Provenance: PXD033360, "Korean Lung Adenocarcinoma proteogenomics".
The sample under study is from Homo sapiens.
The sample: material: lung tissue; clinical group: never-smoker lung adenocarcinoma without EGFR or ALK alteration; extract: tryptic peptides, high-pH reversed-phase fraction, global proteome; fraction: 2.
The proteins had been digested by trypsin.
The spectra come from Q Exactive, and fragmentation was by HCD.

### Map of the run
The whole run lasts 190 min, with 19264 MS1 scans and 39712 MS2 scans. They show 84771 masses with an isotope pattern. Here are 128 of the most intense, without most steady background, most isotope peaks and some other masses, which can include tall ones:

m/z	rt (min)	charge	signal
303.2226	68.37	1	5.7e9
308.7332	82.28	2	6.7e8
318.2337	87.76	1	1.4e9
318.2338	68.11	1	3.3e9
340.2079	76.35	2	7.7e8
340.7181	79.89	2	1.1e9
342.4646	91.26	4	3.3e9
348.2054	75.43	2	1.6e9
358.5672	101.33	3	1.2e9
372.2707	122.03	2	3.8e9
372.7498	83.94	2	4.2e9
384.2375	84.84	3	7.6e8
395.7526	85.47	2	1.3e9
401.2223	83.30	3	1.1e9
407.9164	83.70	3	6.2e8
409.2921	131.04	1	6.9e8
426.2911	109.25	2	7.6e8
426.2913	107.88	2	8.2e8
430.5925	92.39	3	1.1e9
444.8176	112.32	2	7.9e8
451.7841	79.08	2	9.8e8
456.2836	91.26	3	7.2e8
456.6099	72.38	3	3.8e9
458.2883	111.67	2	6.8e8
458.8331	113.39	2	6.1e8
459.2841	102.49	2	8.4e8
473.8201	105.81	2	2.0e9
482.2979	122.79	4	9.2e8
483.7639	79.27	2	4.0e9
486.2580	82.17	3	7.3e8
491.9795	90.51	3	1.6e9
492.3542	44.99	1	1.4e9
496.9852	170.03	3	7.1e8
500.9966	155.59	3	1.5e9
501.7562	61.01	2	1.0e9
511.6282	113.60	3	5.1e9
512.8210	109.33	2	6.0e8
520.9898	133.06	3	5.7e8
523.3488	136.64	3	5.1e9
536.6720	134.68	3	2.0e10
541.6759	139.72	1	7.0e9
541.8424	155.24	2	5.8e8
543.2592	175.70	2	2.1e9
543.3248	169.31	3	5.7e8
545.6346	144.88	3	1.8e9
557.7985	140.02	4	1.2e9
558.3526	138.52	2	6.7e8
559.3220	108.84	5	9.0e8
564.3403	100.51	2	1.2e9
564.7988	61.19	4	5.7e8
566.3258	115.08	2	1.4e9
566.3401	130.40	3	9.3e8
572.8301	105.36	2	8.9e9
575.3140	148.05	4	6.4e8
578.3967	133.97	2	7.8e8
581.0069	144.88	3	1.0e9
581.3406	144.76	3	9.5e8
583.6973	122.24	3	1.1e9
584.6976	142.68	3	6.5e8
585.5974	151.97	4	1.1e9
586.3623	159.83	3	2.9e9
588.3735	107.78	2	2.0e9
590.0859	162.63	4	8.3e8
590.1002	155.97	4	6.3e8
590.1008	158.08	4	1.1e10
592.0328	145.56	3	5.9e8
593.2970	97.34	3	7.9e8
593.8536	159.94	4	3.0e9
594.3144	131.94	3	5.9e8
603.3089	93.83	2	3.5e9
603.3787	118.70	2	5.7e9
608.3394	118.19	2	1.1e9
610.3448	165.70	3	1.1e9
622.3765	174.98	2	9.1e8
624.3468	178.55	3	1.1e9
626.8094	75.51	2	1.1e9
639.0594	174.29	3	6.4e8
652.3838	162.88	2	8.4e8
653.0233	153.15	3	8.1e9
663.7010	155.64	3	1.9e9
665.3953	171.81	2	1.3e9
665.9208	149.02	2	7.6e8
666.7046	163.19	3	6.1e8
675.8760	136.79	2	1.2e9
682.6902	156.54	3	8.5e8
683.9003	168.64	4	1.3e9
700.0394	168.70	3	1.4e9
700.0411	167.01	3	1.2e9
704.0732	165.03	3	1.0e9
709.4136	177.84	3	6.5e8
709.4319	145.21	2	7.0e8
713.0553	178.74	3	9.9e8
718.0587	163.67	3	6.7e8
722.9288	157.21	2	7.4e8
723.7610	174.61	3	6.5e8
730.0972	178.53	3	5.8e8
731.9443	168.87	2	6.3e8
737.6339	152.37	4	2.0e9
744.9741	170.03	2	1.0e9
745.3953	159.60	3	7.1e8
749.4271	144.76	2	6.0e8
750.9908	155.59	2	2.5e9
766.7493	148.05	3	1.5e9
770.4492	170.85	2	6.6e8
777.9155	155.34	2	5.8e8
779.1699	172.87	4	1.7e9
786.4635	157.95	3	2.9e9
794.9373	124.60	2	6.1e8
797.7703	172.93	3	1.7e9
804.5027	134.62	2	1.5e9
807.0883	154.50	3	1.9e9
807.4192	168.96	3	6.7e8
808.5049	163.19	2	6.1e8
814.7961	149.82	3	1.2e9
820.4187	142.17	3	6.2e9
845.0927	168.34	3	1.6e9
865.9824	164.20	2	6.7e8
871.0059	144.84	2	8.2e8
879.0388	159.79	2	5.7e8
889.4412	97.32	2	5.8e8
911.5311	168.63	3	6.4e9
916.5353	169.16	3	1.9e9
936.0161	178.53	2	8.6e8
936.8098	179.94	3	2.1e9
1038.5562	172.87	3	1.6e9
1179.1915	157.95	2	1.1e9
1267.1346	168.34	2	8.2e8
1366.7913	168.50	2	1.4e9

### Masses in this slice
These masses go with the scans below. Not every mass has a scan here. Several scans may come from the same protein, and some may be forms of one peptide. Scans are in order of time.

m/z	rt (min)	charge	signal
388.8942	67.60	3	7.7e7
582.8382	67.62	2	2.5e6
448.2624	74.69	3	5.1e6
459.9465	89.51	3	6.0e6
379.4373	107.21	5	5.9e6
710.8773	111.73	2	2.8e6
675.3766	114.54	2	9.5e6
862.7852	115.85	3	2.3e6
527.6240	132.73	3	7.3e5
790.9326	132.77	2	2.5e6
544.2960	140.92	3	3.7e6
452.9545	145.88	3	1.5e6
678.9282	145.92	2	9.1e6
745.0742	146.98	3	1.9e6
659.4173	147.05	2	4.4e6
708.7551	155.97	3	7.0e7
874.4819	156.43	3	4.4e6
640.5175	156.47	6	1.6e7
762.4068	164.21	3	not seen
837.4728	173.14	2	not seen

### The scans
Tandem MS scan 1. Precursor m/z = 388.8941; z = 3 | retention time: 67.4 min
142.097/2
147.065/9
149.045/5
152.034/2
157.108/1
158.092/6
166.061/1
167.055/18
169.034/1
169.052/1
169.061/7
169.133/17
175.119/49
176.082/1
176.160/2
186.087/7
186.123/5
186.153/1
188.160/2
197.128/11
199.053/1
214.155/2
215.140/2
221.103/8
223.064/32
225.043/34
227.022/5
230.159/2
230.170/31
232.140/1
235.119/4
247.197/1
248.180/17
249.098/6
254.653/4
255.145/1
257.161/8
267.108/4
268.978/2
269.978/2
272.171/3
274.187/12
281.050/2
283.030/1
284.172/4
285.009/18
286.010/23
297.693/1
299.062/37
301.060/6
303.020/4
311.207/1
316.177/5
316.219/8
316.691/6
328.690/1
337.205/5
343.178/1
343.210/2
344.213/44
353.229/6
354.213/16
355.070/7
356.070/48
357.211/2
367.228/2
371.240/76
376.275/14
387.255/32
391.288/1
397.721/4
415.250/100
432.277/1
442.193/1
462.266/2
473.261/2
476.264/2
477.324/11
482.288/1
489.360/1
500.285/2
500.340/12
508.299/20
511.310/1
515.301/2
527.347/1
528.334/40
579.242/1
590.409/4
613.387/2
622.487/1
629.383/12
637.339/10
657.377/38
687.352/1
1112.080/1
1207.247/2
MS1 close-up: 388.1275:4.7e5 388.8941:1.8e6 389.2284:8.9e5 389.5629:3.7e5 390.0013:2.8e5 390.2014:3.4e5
Suggested sequence: (+229.16)-NAIEHPVR
Match confidence: 0.99
Source protein: Transmembrane 9 superfamily member 2 (TM9SF2, Q99805)
Assigned peaks: b2 (415.250), y3 (371.240), y1 (175.119), b1 (344.213), b3 (528.334), b4 (657.377), a2 (387.255), tag ion (230.170), y4 (508.299), internal PV-CO (169.133), y3-NH3 (354.213), a3 (500.340), y2 (274.187), a4 (629.383), internal PV (197.128), y5 (637.339), a1 (316.219), y2-NH3 (257.161), y1-NH3 (158.092), internal EH-H2O (249.098), y3-H2O (353.229), y3++ (186.123), internal EH (267.108), y4++ (254.653), internal HP (235.119), b5++ (397.721), b3-NH3 (511.310), y1-H2O (157.108)

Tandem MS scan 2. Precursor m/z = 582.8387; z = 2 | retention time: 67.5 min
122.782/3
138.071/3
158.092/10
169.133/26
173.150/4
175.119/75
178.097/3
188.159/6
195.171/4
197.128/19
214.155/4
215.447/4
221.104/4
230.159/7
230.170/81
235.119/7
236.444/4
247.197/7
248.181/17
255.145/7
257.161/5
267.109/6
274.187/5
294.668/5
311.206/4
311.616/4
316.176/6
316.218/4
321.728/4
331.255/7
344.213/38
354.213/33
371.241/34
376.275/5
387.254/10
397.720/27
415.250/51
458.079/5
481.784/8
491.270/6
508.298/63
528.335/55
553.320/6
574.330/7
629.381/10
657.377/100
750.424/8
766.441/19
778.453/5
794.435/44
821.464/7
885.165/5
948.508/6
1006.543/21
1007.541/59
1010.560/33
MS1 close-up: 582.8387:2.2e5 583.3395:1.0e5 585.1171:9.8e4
The same neutral mass as scan 1, in a different charge state and at about the same time. Recurring here: that scan's b2, b3, b4, b5++, y1, y2, y3 and y4.
Suggested sequence: (+229.16)-NAIEHPVR
Match confidence: 0.99
Source protein: Transmembrane 9 superfamily member 2 (TM9SF2, Q99805)
Assigned peaks: b4 (657.377), tag ion (230.170), y1 (175.119), y4 (508.298), b3 (528.335), b2 (415.250), b5 (794.435), b1 (344.213), y3 (371.241), y3-NH3 (354.213), b5++ (397.720), internal PV-CO (169.133), internal PV (197.128), a5 (766.441), y1-NH3 (158.092), a2 (387.254), a4 (629.381), y6 (750.424), internal HP (235.119), y7 (821.464), prec-NH3++ (574.330), internal EH (267.109), y4-NH3 (491.270), y2-NH3 (257.161), y2 (274.187), a1 (316.218)

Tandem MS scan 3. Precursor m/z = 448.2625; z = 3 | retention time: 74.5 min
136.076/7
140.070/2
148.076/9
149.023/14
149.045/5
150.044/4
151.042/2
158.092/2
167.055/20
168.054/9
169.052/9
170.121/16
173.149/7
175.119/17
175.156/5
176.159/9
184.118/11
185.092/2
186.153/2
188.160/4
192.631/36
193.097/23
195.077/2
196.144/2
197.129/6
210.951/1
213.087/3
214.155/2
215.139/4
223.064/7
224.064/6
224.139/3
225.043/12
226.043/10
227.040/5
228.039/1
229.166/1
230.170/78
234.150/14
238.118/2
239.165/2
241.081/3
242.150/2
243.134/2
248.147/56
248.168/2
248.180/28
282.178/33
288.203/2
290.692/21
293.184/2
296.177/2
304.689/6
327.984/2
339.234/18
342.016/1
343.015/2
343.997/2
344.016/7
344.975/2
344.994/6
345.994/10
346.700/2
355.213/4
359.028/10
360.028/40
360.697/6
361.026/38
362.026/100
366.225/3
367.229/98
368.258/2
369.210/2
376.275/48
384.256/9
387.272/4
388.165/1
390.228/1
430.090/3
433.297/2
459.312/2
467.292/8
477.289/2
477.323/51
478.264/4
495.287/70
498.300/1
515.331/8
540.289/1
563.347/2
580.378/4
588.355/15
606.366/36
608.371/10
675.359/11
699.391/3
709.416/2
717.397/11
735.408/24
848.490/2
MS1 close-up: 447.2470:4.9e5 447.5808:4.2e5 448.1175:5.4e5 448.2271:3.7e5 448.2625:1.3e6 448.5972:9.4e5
Suggested sequence: (+229.16)-HQLEETK(+229.16)
Match confidence: 0.99
Source protein: Oxysterol-binding protein 1 (OSBP, P22059)
Assigned peaks: b1 (367.229), tag ion (230.170), b2 (495.287), b2++ (248.147), y2 (477.323), y1 (376.275), y3 (606.366), y4 (735.408), a1 (339.234), y3-H2O (588.355), y4-H2O (717.397), b1++ (184.118), b3 (608.371), a2 (467.292), b4-NH3++ (360.697), b3++ (304.689), a3 (580.378), b2-NH3 (478.264), y5 (848.490), y2-H2O (459.312), b3-NH3++ (296.177), y2++ (239.165), b4++ (369.210)

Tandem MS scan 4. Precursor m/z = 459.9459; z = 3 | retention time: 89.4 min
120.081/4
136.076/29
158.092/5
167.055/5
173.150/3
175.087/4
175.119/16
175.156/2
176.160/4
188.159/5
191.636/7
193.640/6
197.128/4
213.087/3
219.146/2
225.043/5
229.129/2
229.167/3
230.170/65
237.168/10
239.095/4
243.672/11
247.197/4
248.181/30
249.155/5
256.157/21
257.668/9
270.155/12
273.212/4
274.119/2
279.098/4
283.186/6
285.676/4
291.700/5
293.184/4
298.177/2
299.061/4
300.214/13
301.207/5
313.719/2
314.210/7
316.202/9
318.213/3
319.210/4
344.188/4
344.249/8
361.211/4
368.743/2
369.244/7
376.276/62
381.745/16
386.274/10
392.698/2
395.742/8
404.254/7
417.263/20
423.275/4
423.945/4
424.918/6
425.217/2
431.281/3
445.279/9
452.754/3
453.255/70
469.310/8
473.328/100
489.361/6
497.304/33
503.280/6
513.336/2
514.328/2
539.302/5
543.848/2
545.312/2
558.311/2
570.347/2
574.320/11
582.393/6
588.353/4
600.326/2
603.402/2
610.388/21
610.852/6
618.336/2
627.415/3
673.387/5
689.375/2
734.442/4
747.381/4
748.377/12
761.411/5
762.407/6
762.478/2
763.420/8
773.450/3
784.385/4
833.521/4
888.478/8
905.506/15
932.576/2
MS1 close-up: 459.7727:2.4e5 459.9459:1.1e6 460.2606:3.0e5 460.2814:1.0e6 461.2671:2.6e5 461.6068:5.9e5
Suggested sequence: (+229.16)-RQIYDPK(+229.16)
Match confidence: 0.95
Source protein: Calponin-2 (CNN2, Q99439)
Assigned peaks: y2 (473.328), b5++ (453.255), tag ion (230.170), y1 (376.276), b2-NH3 (497.304), immonium Y (136.076), b3-NH3 (610.388), b5 (905.506), y2++ (237.168), b1 (386.274), b2++ (257.668), b4++ (395.742), b5-NH3 (888.478), b3++ (314.210), b1++ (193.640), b2-NH3++ (249.155), internal YD (279.098), y3-H2O++ (285.676), y3 (588.353), b3 (627.415), internal DP (213.087), b4-NH3 (773.450), b2 (514.328), y3-H2O (570.347)

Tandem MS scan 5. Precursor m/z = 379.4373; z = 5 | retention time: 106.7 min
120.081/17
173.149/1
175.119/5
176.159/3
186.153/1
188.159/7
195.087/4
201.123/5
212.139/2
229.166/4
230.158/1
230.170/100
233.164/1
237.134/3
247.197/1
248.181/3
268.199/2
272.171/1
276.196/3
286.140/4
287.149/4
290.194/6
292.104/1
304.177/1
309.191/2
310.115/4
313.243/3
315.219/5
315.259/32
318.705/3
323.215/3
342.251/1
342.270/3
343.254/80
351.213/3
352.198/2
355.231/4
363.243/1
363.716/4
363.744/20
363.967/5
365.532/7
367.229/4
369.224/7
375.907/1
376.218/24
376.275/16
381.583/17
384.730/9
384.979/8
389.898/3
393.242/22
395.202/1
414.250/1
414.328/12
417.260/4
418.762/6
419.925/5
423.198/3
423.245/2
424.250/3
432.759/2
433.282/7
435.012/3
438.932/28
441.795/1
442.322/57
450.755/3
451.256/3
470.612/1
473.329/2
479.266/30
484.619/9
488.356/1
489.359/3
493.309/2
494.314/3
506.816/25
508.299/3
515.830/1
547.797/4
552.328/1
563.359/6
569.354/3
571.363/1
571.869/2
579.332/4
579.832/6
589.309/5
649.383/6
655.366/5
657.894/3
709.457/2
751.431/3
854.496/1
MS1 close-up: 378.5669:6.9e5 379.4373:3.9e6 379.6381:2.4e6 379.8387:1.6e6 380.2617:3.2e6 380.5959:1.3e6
Suggested sequence: (+229.16)-LVHGDIFRPPRK(+229.16)
Match confidence: 0.99
Source protein: Transmembrane 9 superfamily member 2 (TM9SF2, Q99805)
Assigned peaks: tag ion (230.170), b1 (343.254), b2 (442.322), a1 (315.259), y9+++ (438.932), y6-NH3++ (506.816), b5++ (376.218), y4++ (363.744), immonium F (120.081), y7+++ (381.583), y1 (376.275), a2 (414.328), y10+++ (484.619), y5-NH3++ (433.282), y7-NH3++ (563.359), b3++ (290.194), y9-NH3++ (649.383), y8+++ (419.925), y3++ (315.219), internal HGD (310.115), internal GDI (286.140), y4-NH3++ (355.231), internal HG (195.087), internal IFR (417.260), b8+++ (389.898), y9++ (657.894), internal VH (237.134), b5 (751.431), b4++ (318.705), internal HGDI (423.198), internal RPP (351.213), y4-NH3 (709.457), b6++ (432.759), y7++ (571.869), internal FR (304.177), y5++ (441.795)

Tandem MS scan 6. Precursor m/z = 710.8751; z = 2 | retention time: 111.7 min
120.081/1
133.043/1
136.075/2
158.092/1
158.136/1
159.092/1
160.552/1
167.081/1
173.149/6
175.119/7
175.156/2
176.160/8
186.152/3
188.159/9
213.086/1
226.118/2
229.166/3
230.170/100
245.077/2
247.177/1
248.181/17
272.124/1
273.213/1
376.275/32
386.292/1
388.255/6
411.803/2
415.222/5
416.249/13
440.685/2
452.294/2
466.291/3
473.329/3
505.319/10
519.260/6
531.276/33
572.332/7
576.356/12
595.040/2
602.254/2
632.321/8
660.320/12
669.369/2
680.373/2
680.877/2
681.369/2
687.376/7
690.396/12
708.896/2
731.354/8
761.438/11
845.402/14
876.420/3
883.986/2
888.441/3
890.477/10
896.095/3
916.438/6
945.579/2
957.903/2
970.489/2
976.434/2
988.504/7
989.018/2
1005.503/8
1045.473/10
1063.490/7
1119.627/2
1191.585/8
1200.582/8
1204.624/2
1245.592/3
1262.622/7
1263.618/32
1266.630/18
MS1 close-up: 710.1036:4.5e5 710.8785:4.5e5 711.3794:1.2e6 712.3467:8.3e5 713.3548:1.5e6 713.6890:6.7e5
Suggested sequence: (+229.16)-WDEANAEK(+229.16)
Match confidence: 0.99
Source protein: Oxysterol-binding protein 1 (OSBP, P22059)
Assigned peaks: tag ion (230.170), b2 (531.276), y1 (376.275), b5 (845.402), b1 (416.249), y3 (576.356), b3 (660.320), y4 (690.396), y5 (761.438), y2 (505.319), y6 (890.477), b7 (1045.473), a3 (632.321), y7 (1005.503), b4 (731.354), a1 (388.255), b6 (916.438), a6 (888.441), immonium W (159.092)

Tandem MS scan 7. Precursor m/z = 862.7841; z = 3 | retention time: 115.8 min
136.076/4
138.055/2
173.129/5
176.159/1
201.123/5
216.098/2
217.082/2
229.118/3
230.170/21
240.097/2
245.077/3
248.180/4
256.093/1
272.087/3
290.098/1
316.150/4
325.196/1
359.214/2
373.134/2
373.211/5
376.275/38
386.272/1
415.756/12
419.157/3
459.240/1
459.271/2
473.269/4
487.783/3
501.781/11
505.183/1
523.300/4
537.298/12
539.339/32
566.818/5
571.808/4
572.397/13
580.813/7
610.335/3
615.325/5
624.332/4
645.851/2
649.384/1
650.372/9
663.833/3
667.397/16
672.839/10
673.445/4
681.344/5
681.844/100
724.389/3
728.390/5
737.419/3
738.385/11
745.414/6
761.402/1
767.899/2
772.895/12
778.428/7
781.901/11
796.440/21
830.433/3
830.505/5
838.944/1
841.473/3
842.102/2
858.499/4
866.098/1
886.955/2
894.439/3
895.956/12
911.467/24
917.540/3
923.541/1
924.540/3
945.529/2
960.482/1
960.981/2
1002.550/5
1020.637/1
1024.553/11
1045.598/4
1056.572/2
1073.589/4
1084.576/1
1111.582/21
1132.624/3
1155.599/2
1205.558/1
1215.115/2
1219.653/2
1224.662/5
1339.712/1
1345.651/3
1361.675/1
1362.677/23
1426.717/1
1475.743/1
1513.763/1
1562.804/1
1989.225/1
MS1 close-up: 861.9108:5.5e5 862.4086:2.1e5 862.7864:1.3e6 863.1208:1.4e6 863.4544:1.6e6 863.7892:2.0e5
Suggested sequence: (+229.16)-RTGSNISGASSDISLDEQYK(+229.16)
Match confidence: 0.99
Source protein: Oxysterol-binding protein 1 (OSBP, P22059)
Assigned peaks: b12++ (681.844), y1 (376.275), y2 (539.339), y5 (911.467), b12 (1362.677), y7 (1111.582), y4 (796.440), tag ion (230.170), y3 (667.397), b9++ (537.298), b14-H2O++ (772.895), b16++ (895.956), b14++ (781.901), b13++ (738.385), b8++ (501.781), y6 (1024.553), b12-H2O++ (672.839), y3-NH3 (650.372), y4-H2O (778.428), b10++ (580.813), b5 (745.414), b5++ (373.211), internal IS-CO (173.129), b5-NH3 (728.390), b11-H2O++ (615.325), a6 (830.505), internal IS (201.123), y8 (1224.662), b8 (1002.550), internal SDI (316.150), b6 (858.499), b10-H2O++ (571.808), b9 (1073.589), a9 (1045.598), b11++ (624.332), immonium Y (136.076), b7++ (473.269), internal DE (245.077), b6-NH3 (841.473), b12-NH3 (1345.651), internal DI (229.118), a7 (917.540), internal SSD-H2O (272.087), y5-NH3 (894.439), internal SGA (216.098), internal DEQ (373.134), b7 (945.529), b16-H2O++ (886.955), b17++ M+1 (960.981), b9-NH3 (1056.572), internal DE-CO (217.082), internal SSD (290.098), y10 (1426.717), y3-H2O (649.384), b1 (386.272), y11 (1513.763), b14 (1562.804), b17++ (960.482)

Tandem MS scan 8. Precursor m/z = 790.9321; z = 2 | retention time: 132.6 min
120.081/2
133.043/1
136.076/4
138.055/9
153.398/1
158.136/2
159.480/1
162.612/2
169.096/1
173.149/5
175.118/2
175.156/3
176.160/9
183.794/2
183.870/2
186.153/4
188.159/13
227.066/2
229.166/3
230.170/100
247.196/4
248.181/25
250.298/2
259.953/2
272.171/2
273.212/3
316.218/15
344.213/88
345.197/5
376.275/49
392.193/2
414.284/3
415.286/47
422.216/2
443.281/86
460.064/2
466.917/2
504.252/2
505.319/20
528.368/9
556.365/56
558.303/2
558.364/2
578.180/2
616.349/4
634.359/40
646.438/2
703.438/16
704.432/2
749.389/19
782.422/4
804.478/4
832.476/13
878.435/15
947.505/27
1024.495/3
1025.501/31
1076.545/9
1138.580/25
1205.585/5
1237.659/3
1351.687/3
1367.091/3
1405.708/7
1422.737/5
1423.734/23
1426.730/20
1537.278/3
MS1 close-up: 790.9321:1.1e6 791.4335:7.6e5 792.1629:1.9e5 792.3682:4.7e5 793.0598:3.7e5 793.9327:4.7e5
Suggested sequence: (+229.16)-NVIFEDEEK(+229.16)
Match confidence: 0.99
Source protein: ADP-ribosylation factor-binding protein GGA1 (GGA1, Q9UJY5)
Assigned peaks: tag ion (230.170), b1 (344.213), b2 (443.281), b3 (556.365), y1 (376.275), a2 (415.286), y3 (634.359), y6 (1025.501), b6 (947.505), y7 (1138.580), y2 (505.319), y4 (749.389), b4 (703.438), a1 (316.218), y5 (878.435), b5 (832.476), a3 (528.368), b7 (1076.545), b8 (1205.585), y3-H2O (616.349), a5 (804.478), prec-NH3++ (782.422), y8 (1237.659), y6-H2O++ (504.252), immonium F (120.081)

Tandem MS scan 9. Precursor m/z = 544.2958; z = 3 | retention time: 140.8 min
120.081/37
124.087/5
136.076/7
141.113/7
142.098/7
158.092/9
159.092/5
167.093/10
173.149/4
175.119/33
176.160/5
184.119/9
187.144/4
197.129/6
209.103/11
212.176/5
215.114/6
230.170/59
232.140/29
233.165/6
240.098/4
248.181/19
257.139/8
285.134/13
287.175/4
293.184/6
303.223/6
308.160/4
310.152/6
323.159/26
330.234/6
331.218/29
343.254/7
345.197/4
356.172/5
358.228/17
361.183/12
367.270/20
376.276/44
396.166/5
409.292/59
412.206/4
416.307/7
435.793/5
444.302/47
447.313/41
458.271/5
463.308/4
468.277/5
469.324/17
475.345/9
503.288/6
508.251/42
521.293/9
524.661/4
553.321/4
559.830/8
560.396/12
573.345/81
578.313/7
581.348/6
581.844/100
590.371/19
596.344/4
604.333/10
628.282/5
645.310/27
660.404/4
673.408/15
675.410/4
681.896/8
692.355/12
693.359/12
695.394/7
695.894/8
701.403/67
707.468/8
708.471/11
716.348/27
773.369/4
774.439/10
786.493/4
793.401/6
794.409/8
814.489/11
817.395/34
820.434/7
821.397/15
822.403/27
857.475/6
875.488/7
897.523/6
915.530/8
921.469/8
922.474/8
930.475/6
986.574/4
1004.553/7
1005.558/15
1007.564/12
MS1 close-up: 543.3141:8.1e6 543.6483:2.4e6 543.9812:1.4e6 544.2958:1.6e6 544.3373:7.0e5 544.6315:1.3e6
Suggested sequence: (+229.16)-TLEQITAHFEGR
Match confidence: 0.99
Source protein: Solute carrier family 2, facilitated glucose transporter member 8 (SLC2A8, Q9NY64)
Assigned peaks: b3 (573.345), b4 (701.403), tag ion (230.170), b2 (444.302), y4 (508.251), immonium F (120.081), y7 (817.395), y1 (175.119), y2 (232.140), b1 (331.218), y5 (645.310), y6 (716.348), y5++ (323.159), a4 (673.408), y3 (361.183), b5 (814.489), y1-NH3 (158.092), b6 (915.530), a2 (416.307), internal TAH (310.152), a1 (303.223), b6-H2O (897.523), y8 (930.475), y2-NH3 (215.114), internal AHF (356.172), y5-NH3 (628.282), a5 (786.493), b7 (986.574)

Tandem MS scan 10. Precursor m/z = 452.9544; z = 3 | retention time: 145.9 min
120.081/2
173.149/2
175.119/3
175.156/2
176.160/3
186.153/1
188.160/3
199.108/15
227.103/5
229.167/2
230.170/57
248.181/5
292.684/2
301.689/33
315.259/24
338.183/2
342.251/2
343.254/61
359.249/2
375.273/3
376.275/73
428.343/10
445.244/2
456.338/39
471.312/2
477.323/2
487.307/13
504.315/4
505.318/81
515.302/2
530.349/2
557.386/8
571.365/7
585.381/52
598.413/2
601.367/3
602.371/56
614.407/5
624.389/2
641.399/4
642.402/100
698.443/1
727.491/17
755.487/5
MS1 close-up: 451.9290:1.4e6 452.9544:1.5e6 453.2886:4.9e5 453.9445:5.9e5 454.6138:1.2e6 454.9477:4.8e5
Suggested sequence: (+229.16)-LIEGLPEK(+229.16)
Match confidence: 0.99
Source protein: Large ribosomal subunit protein mL37 (MRPL37, Q9BZE1)
Assigned peaks: b4 (642.402), y2 (505.318), y1 (376.275), b1 (343.254), tag ion (230.170), y3 (602.371), b3 (585.381), b2 (456.338), y3++ (301.689), a1 (315.259), a5 (727.491), internal PE-CO (199.108), y2-H2O (487.307), a2 (428.343), a3 (557.386), b5 (755.487), internal PE (227.103), a4 (614.407), y3-H2O++ (292.684), b4-H2O (624.389), y1-NH3 (359.249)

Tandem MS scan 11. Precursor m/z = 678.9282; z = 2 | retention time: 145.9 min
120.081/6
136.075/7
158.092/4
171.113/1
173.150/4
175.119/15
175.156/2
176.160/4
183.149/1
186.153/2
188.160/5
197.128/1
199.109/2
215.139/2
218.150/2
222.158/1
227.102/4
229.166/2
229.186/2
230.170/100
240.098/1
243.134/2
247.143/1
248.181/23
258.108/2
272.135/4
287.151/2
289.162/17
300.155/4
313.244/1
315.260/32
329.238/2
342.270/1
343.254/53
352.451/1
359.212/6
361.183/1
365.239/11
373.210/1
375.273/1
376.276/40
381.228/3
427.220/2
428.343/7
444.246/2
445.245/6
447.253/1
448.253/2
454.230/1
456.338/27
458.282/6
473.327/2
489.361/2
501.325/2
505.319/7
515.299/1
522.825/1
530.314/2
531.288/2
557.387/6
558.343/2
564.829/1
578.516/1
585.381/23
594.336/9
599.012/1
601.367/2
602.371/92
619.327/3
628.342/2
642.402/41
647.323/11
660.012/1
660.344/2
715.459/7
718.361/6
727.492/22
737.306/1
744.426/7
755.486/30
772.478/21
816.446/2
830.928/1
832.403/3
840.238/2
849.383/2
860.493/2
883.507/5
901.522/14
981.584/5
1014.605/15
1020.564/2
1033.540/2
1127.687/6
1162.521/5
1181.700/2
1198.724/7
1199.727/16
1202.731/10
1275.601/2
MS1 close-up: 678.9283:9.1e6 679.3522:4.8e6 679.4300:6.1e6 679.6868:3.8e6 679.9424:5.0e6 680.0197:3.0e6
The same neutral mass as scan 10, at another charge and at about the same time. The peaks in common include that scan's b1, b2, b3, b4, b5, y1, y2 and y3.
Suggested sequence: (+229.16)-LIEGLPEK(+229.16)
Match confidence: 0.99
Source protein: Large ribosomal subunit protein mL37 (MRPL37, Q9BZE1)
Assigned peaks: tag ion (230.170), y3 (602.371), b1 (343.254), b4 (642.402), y1 (376.276), a1 (315.260), b5 (755.486), b2 (456.338), b3 (585.381), a5 (727.492), y5 (772.478), y7 (1014.605), y6 (901.522), y4 (715.459), a2 (428.343), y2 (505.319), a3 (557.387), y6-H2O (883.507), b7 (981.584), internal IEG (300.155), internal PE (227.102), internal IE (243.134), internal IE-CO (215.139), internal PE-CO (199.109), internal GL (171.113)

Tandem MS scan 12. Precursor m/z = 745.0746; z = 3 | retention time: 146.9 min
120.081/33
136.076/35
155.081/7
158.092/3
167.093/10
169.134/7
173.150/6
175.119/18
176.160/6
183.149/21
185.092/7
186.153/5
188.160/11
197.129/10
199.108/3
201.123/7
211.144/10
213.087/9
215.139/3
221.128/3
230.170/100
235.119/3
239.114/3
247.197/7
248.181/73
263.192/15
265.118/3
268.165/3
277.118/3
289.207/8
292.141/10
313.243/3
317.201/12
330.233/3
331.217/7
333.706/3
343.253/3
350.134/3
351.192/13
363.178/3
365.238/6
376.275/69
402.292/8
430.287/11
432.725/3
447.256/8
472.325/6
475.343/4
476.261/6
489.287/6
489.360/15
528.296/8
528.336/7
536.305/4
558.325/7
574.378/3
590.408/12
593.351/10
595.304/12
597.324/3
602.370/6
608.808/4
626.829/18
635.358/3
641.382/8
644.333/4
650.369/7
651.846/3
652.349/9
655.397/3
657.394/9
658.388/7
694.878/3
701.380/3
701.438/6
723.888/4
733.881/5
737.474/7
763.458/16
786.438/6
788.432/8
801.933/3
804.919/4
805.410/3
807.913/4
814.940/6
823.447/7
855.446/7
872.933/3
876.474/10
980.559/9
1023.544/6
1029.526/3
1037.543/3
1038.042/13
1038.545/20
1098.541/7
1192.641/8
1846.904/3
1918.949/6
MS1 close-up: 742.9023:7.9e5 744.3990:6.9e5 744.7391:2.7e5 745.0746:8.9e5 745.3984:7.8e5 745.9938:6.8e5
Suggested sequence: unassigned

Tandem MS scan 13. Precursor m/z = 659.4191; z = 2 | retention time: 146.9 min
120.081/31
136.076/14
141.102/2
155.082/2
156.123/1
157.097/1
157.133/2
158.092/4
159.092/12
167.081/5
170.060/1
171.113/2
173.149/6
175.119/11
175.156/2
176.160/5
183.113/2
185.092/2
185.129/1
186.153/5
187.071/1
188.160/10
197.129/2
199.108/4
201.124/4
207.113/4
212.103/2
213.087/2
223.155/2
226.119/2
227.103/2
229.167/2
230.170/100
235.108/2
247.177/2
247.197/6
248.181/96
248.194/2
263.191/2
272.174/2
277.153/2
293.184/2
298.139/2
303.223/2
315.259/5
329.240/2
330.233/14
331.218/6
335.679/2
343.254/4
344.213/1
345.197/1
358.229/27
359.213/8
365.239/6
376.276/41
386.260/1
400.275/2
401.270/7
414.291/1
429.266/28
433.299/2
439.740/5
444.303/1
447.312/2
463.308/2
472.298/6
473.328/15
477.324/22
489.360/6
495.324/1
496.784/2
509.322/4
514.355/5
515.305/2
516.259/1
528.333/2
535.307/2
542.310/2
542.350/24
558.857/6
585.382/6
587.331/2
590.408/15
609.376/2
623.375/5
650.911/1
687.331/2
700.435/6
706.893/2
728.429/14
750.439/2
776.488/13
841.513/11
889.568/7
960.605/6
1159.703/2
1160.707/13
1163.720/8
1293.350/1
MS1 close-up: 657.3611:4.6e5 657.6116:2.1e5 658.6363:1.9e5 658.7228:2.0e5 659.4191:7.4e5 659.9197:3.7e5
Suggested sequence: (+229.16)-QALWLTK(+229.16)
Match confidence: 0.99
Source protein: Large ribosomal subunit protein mL37 (MRPL37, Q9BZE1)
Assigned peaks: tag ion (230.170), y1 (376.276), b2 (429.266), b1 (358.229), b3 (542.350), y2 (477.324), y3 (590.408), a1 (330.233), b4 (728.429), y4 (776.488), immonium W (159.092), b5 (841.513), a2 (401.270), y5 (889.568), y6 (960.605), a4 (700.435), y6-NH3++ (472.298), a3 (514.355), prec-NH3++ (650.911)

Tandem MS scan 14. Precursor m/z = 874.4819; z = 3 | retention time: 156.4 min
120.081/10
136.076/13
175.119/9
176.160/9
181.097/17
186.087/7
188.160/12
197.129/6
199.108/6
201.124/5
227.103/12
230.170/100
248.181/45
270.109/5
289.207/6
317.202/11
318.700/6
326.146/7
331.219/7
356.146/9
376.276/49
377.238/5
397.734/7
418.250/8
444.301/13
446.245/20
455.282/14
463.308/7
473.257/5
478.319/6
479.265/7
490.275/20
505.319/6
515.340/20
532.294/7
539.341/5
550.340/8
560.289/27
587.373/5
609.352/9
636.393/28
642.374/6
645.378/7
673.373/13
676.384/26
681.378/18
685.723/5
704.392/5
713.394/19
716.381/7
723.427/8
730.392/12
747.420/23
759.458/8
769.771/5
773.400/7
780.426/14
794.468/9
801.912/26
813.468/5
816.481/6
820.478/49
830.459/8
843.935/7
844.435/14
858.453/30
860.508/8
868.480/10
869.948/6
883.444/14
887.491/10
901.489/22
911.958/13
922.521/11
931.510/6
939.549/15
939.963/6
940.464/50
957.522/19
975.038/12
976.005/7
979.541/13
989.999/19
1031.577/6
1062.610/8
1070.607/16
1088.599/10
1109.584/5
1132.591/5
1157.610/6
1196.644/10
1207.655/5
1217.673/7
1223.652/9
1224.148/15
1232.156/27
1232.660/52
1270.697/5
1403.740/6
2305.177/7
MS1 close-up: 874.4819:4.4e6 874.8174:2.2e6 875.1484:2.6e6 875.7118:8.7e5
Suggested sequence: (+229.16)-SENLGQVLFGERIEPSPYK(+229.16)
Match confidence: 0.99
Source protein: Transmembrane 9 superfamily member 2 (TM9SF2, Q99805)
Assigned peaks: tag ion (230.170), y5 (820.478), y1 (376.276), b6 (858.453), y3 (636.393), b3 (560.289), b14++ (901.489), b2 (446.245), b7 (957.522), b8 (1070.607), b12++ (780.426), immonium Y (136.076), b4 (673.373), b5 (730.392), y15++ (975.038), b1 (317.202), prec-H2O+++ (868.480), immonium F (120.081), y17++ (1088.599), a6 (830.459), y4 (723.427), y7 (1062.610), a2 (418.250), a4 (645.378), b9 (1217.673), a3 (532.294), y3++ (318.700), a1 (289.207), b11 (1403.740), y6-H2O (931.510), y16++ (1031.577), y2 (539.341)

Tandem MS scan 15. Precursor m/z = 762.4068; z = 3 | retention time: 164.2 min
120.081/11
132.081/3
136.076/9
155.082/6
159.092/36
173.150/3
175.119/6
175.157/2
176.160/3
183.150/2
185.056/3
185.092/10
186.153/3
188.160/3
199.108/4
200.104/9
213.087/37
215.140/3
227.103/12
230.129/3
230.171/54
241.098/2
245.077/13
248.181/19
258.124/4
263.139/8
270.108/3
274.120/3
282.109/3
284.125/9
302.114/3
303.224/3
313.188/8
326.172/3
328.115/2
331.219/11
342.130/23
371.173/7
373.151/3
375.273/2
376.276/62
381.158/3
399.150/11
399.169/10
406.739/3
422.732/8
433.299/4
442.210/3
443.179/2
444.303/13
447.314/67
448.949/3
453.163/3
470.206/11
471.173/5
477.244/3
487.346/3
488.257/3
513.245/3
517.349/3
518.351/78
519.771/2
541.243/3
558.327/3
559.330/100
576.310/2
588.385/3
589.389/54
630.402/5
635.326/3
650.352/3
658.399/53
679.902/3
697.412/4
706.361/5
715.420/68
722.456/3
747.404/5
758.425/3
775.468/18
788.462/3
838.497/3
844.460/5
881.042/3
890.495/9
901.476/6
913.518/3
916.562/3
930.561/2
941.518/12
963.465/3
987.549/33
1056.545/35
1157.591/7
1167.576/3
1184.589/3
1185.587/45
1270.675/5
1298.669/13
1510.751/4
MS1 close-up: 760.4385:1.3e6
Suggested sequence: (+229.16)-TLDVGPEDELPDWAAAK(+229.16)
Match confidence: 0.99
Source protein: Phosphorylase b kinase gamma catalytic chain, liver/testis isoform (PHKG2, P15735)
Assigned peaks: b3 (559.330), y3 (518.351), b5 (715.420), y2 (447.314), y1 (376.276), tag ion (230.171), y4 (589.389), b4 (658.399), b9 (1185.587), internal PD (213.087), immonium W (159.092), b8 (1056.545), y7 (987.549), internal PED (342.130), y5 (775.468), b10 (1298.669), b2 (444.303), internal ED (245.077), b7 (941.518), internal PE (227.103), internal PDWA (470.206), b1 (331.219), internal GPED (399.150), internal PD-CO (185.092), internal PDW (399.169), y6 (890.495), internal GPE (284.125), a9 (1157.591), internal GP (155.082), internal PEDE (471.173), a4 (630.402), a10 (1270.675), b5-H2O (697.412), internal WA (258.124), internal PE-CO (199.108), b12 (1510.751), internal DW (302.114), internal WA-CO (230.129), internal DW-CO (274.120), a1 (303.224), b9-H2O (1167.576), internal PDWAA (541.243), internal DWA (373.151), internal LPD (326.172), a7 (913.518)

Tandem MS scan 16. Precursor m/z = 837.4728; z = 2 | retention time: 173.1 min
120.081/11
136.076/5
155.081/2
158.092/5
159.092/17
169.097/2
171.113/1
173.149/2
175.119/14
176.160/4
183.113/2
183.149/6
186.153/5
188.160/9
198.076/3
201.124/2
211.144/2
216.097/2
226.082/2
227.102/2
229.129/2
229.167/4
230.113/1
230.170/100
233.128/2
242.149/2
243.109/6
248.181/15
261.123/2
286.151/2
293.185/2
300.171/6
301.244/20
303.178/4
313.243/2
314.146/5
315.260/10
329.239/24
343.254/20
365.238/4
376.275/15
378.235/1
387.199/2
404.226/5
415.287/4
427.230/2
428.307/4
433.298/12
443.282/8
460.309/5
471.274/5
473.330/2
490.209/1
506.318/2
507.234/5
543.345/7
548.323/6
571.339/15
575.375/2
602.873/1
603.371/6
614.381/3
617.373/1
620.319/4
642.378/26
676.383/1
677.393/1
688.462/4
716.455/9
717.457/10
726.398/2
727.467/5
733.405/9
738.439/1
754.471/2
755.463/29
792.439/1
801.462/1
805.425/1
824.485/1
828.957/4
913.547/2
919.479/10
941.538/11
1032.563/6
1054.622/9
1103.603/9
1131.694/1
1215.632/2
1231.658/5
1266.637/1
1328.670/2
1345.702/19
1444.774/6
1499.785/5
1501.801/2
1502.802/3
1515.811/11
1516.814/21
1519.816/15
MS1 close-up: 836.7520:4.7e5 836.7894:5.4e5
Suggested sequence: (+229.16)-VNQAIWLLCTGAR
Match confidence: 0.99
Source protein: Small ribosomal subunit protein uS7 (RPS5, P46782)
Assigned peaks: tag ion (230.170), b5 (755.463), b4 (642.378), b1 (329.239), a1 (301.244), y12 (1345.702), immonium W (159.092), b3 (571.339), y1 (175.119), b6 (941.538), y8 (919.479), b7 (1054.622), y10 (1103.603), y7 (733.405), b2 (443.282), a3 (543.345), y9 (1032.563), internal NQ (243.109), internal IW (300.171), y5 (507.234), y11 (1231.658), y1-NH3 (158.092), y4 (404.226), internal NQA (314.146), a5 (727.467), prec-NH3++ (828.957), y3 (303.178), y6 (620.319), a2 (415.287), a4 (614.381), y2-NH3 (229.129), y3-NH3 (286.151), internal NQAI (427.230), a6 (913.547), y4-NH3 (387.199), y12-NH3 (1328.670), b5-NH3 (738.439), y5-NH3 (490.209), internal TGA (230.113)

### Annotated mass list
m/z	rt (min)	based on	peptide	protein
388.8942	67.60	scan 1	(+229.16)-NAIEHPVR	TM9SF2
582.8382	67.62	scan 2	(+229.16)-NAIEHPVR	TM9SF2
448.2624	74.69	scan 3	(+229.16)-HQLEETK(+229.16)	OSBP
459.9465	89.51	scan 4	(+229.16)-RQIYDPK(+229.16)	CNN2
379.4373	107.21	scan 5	(+229.16)-LVHGDIFRPPRK(+229.16)	TM9SF2
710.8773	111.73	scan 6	(+229.16)-WDEANAEK(+229.16)	OSBP
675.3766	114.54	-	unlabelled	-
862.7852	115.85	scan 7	(+229.16)-RTGSNISGASSDISLDEQYK(+229.16)	OSBP
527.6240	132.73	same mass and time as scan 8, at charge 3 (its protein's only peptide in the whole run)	(+229.16)-NVIFEDEEK(+229.16)	GGA1 (rests on one peptide)
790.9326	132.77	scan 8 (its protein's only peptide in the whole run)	(+229.16)-NVIFEDEEK(+229.16)	GGA1 (rests on one peptide)
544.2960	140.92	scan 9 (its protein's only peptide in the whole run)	(+229.16)-TLEQITAHFEGR	SLC2A8 (rests on one peptide)
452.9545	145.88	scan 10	(+229.16)-LIEGLPEK(+229.16)	MRPL37
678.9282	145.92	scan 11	(+229.16)-LIEGLPEK(+229.16)	MRPL37
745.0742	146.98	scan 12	unlabelled	-
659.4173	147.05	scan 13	(+229.16)-QALWLTK(+229.16)	MRPL37
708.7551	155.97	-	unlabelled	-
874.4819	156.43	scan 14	(+229.16)-SENLGQVLFGERIEPSPYK(+229.16)	TM9SF2
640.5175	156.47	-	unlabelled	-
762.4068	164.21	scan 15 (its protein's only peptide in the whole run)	(+229.16)-TLDVGPEDELPDWAAAK(+229.16)	PHKG2 (rests on one peptide)
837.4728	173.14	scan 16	(+229.16)-VNQAIWLLCTGAR	RPS5

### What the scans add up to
- Scans 1, 2, 5 and 14: 3 peptides of Transmembrane 9 superfamily member 2 (TM9SF2, Q99805). These scans cover residues 93-111, 350-361 and 496-503 of its 663 residues.
- Scans 3, 6 and 7: 3 peptides of Oxysterol-binding protein 1 (OSBP, P22059). These scans cover residues 376-402 and 729-736 of its 807 residues.
- Scans 10, 11 and 13: 2 peptides of Large ribosomal subunit protein mL37 (MRPL37, Q9BZE1). These scans cover residues 119-125 and 128-135 of its 423 residues.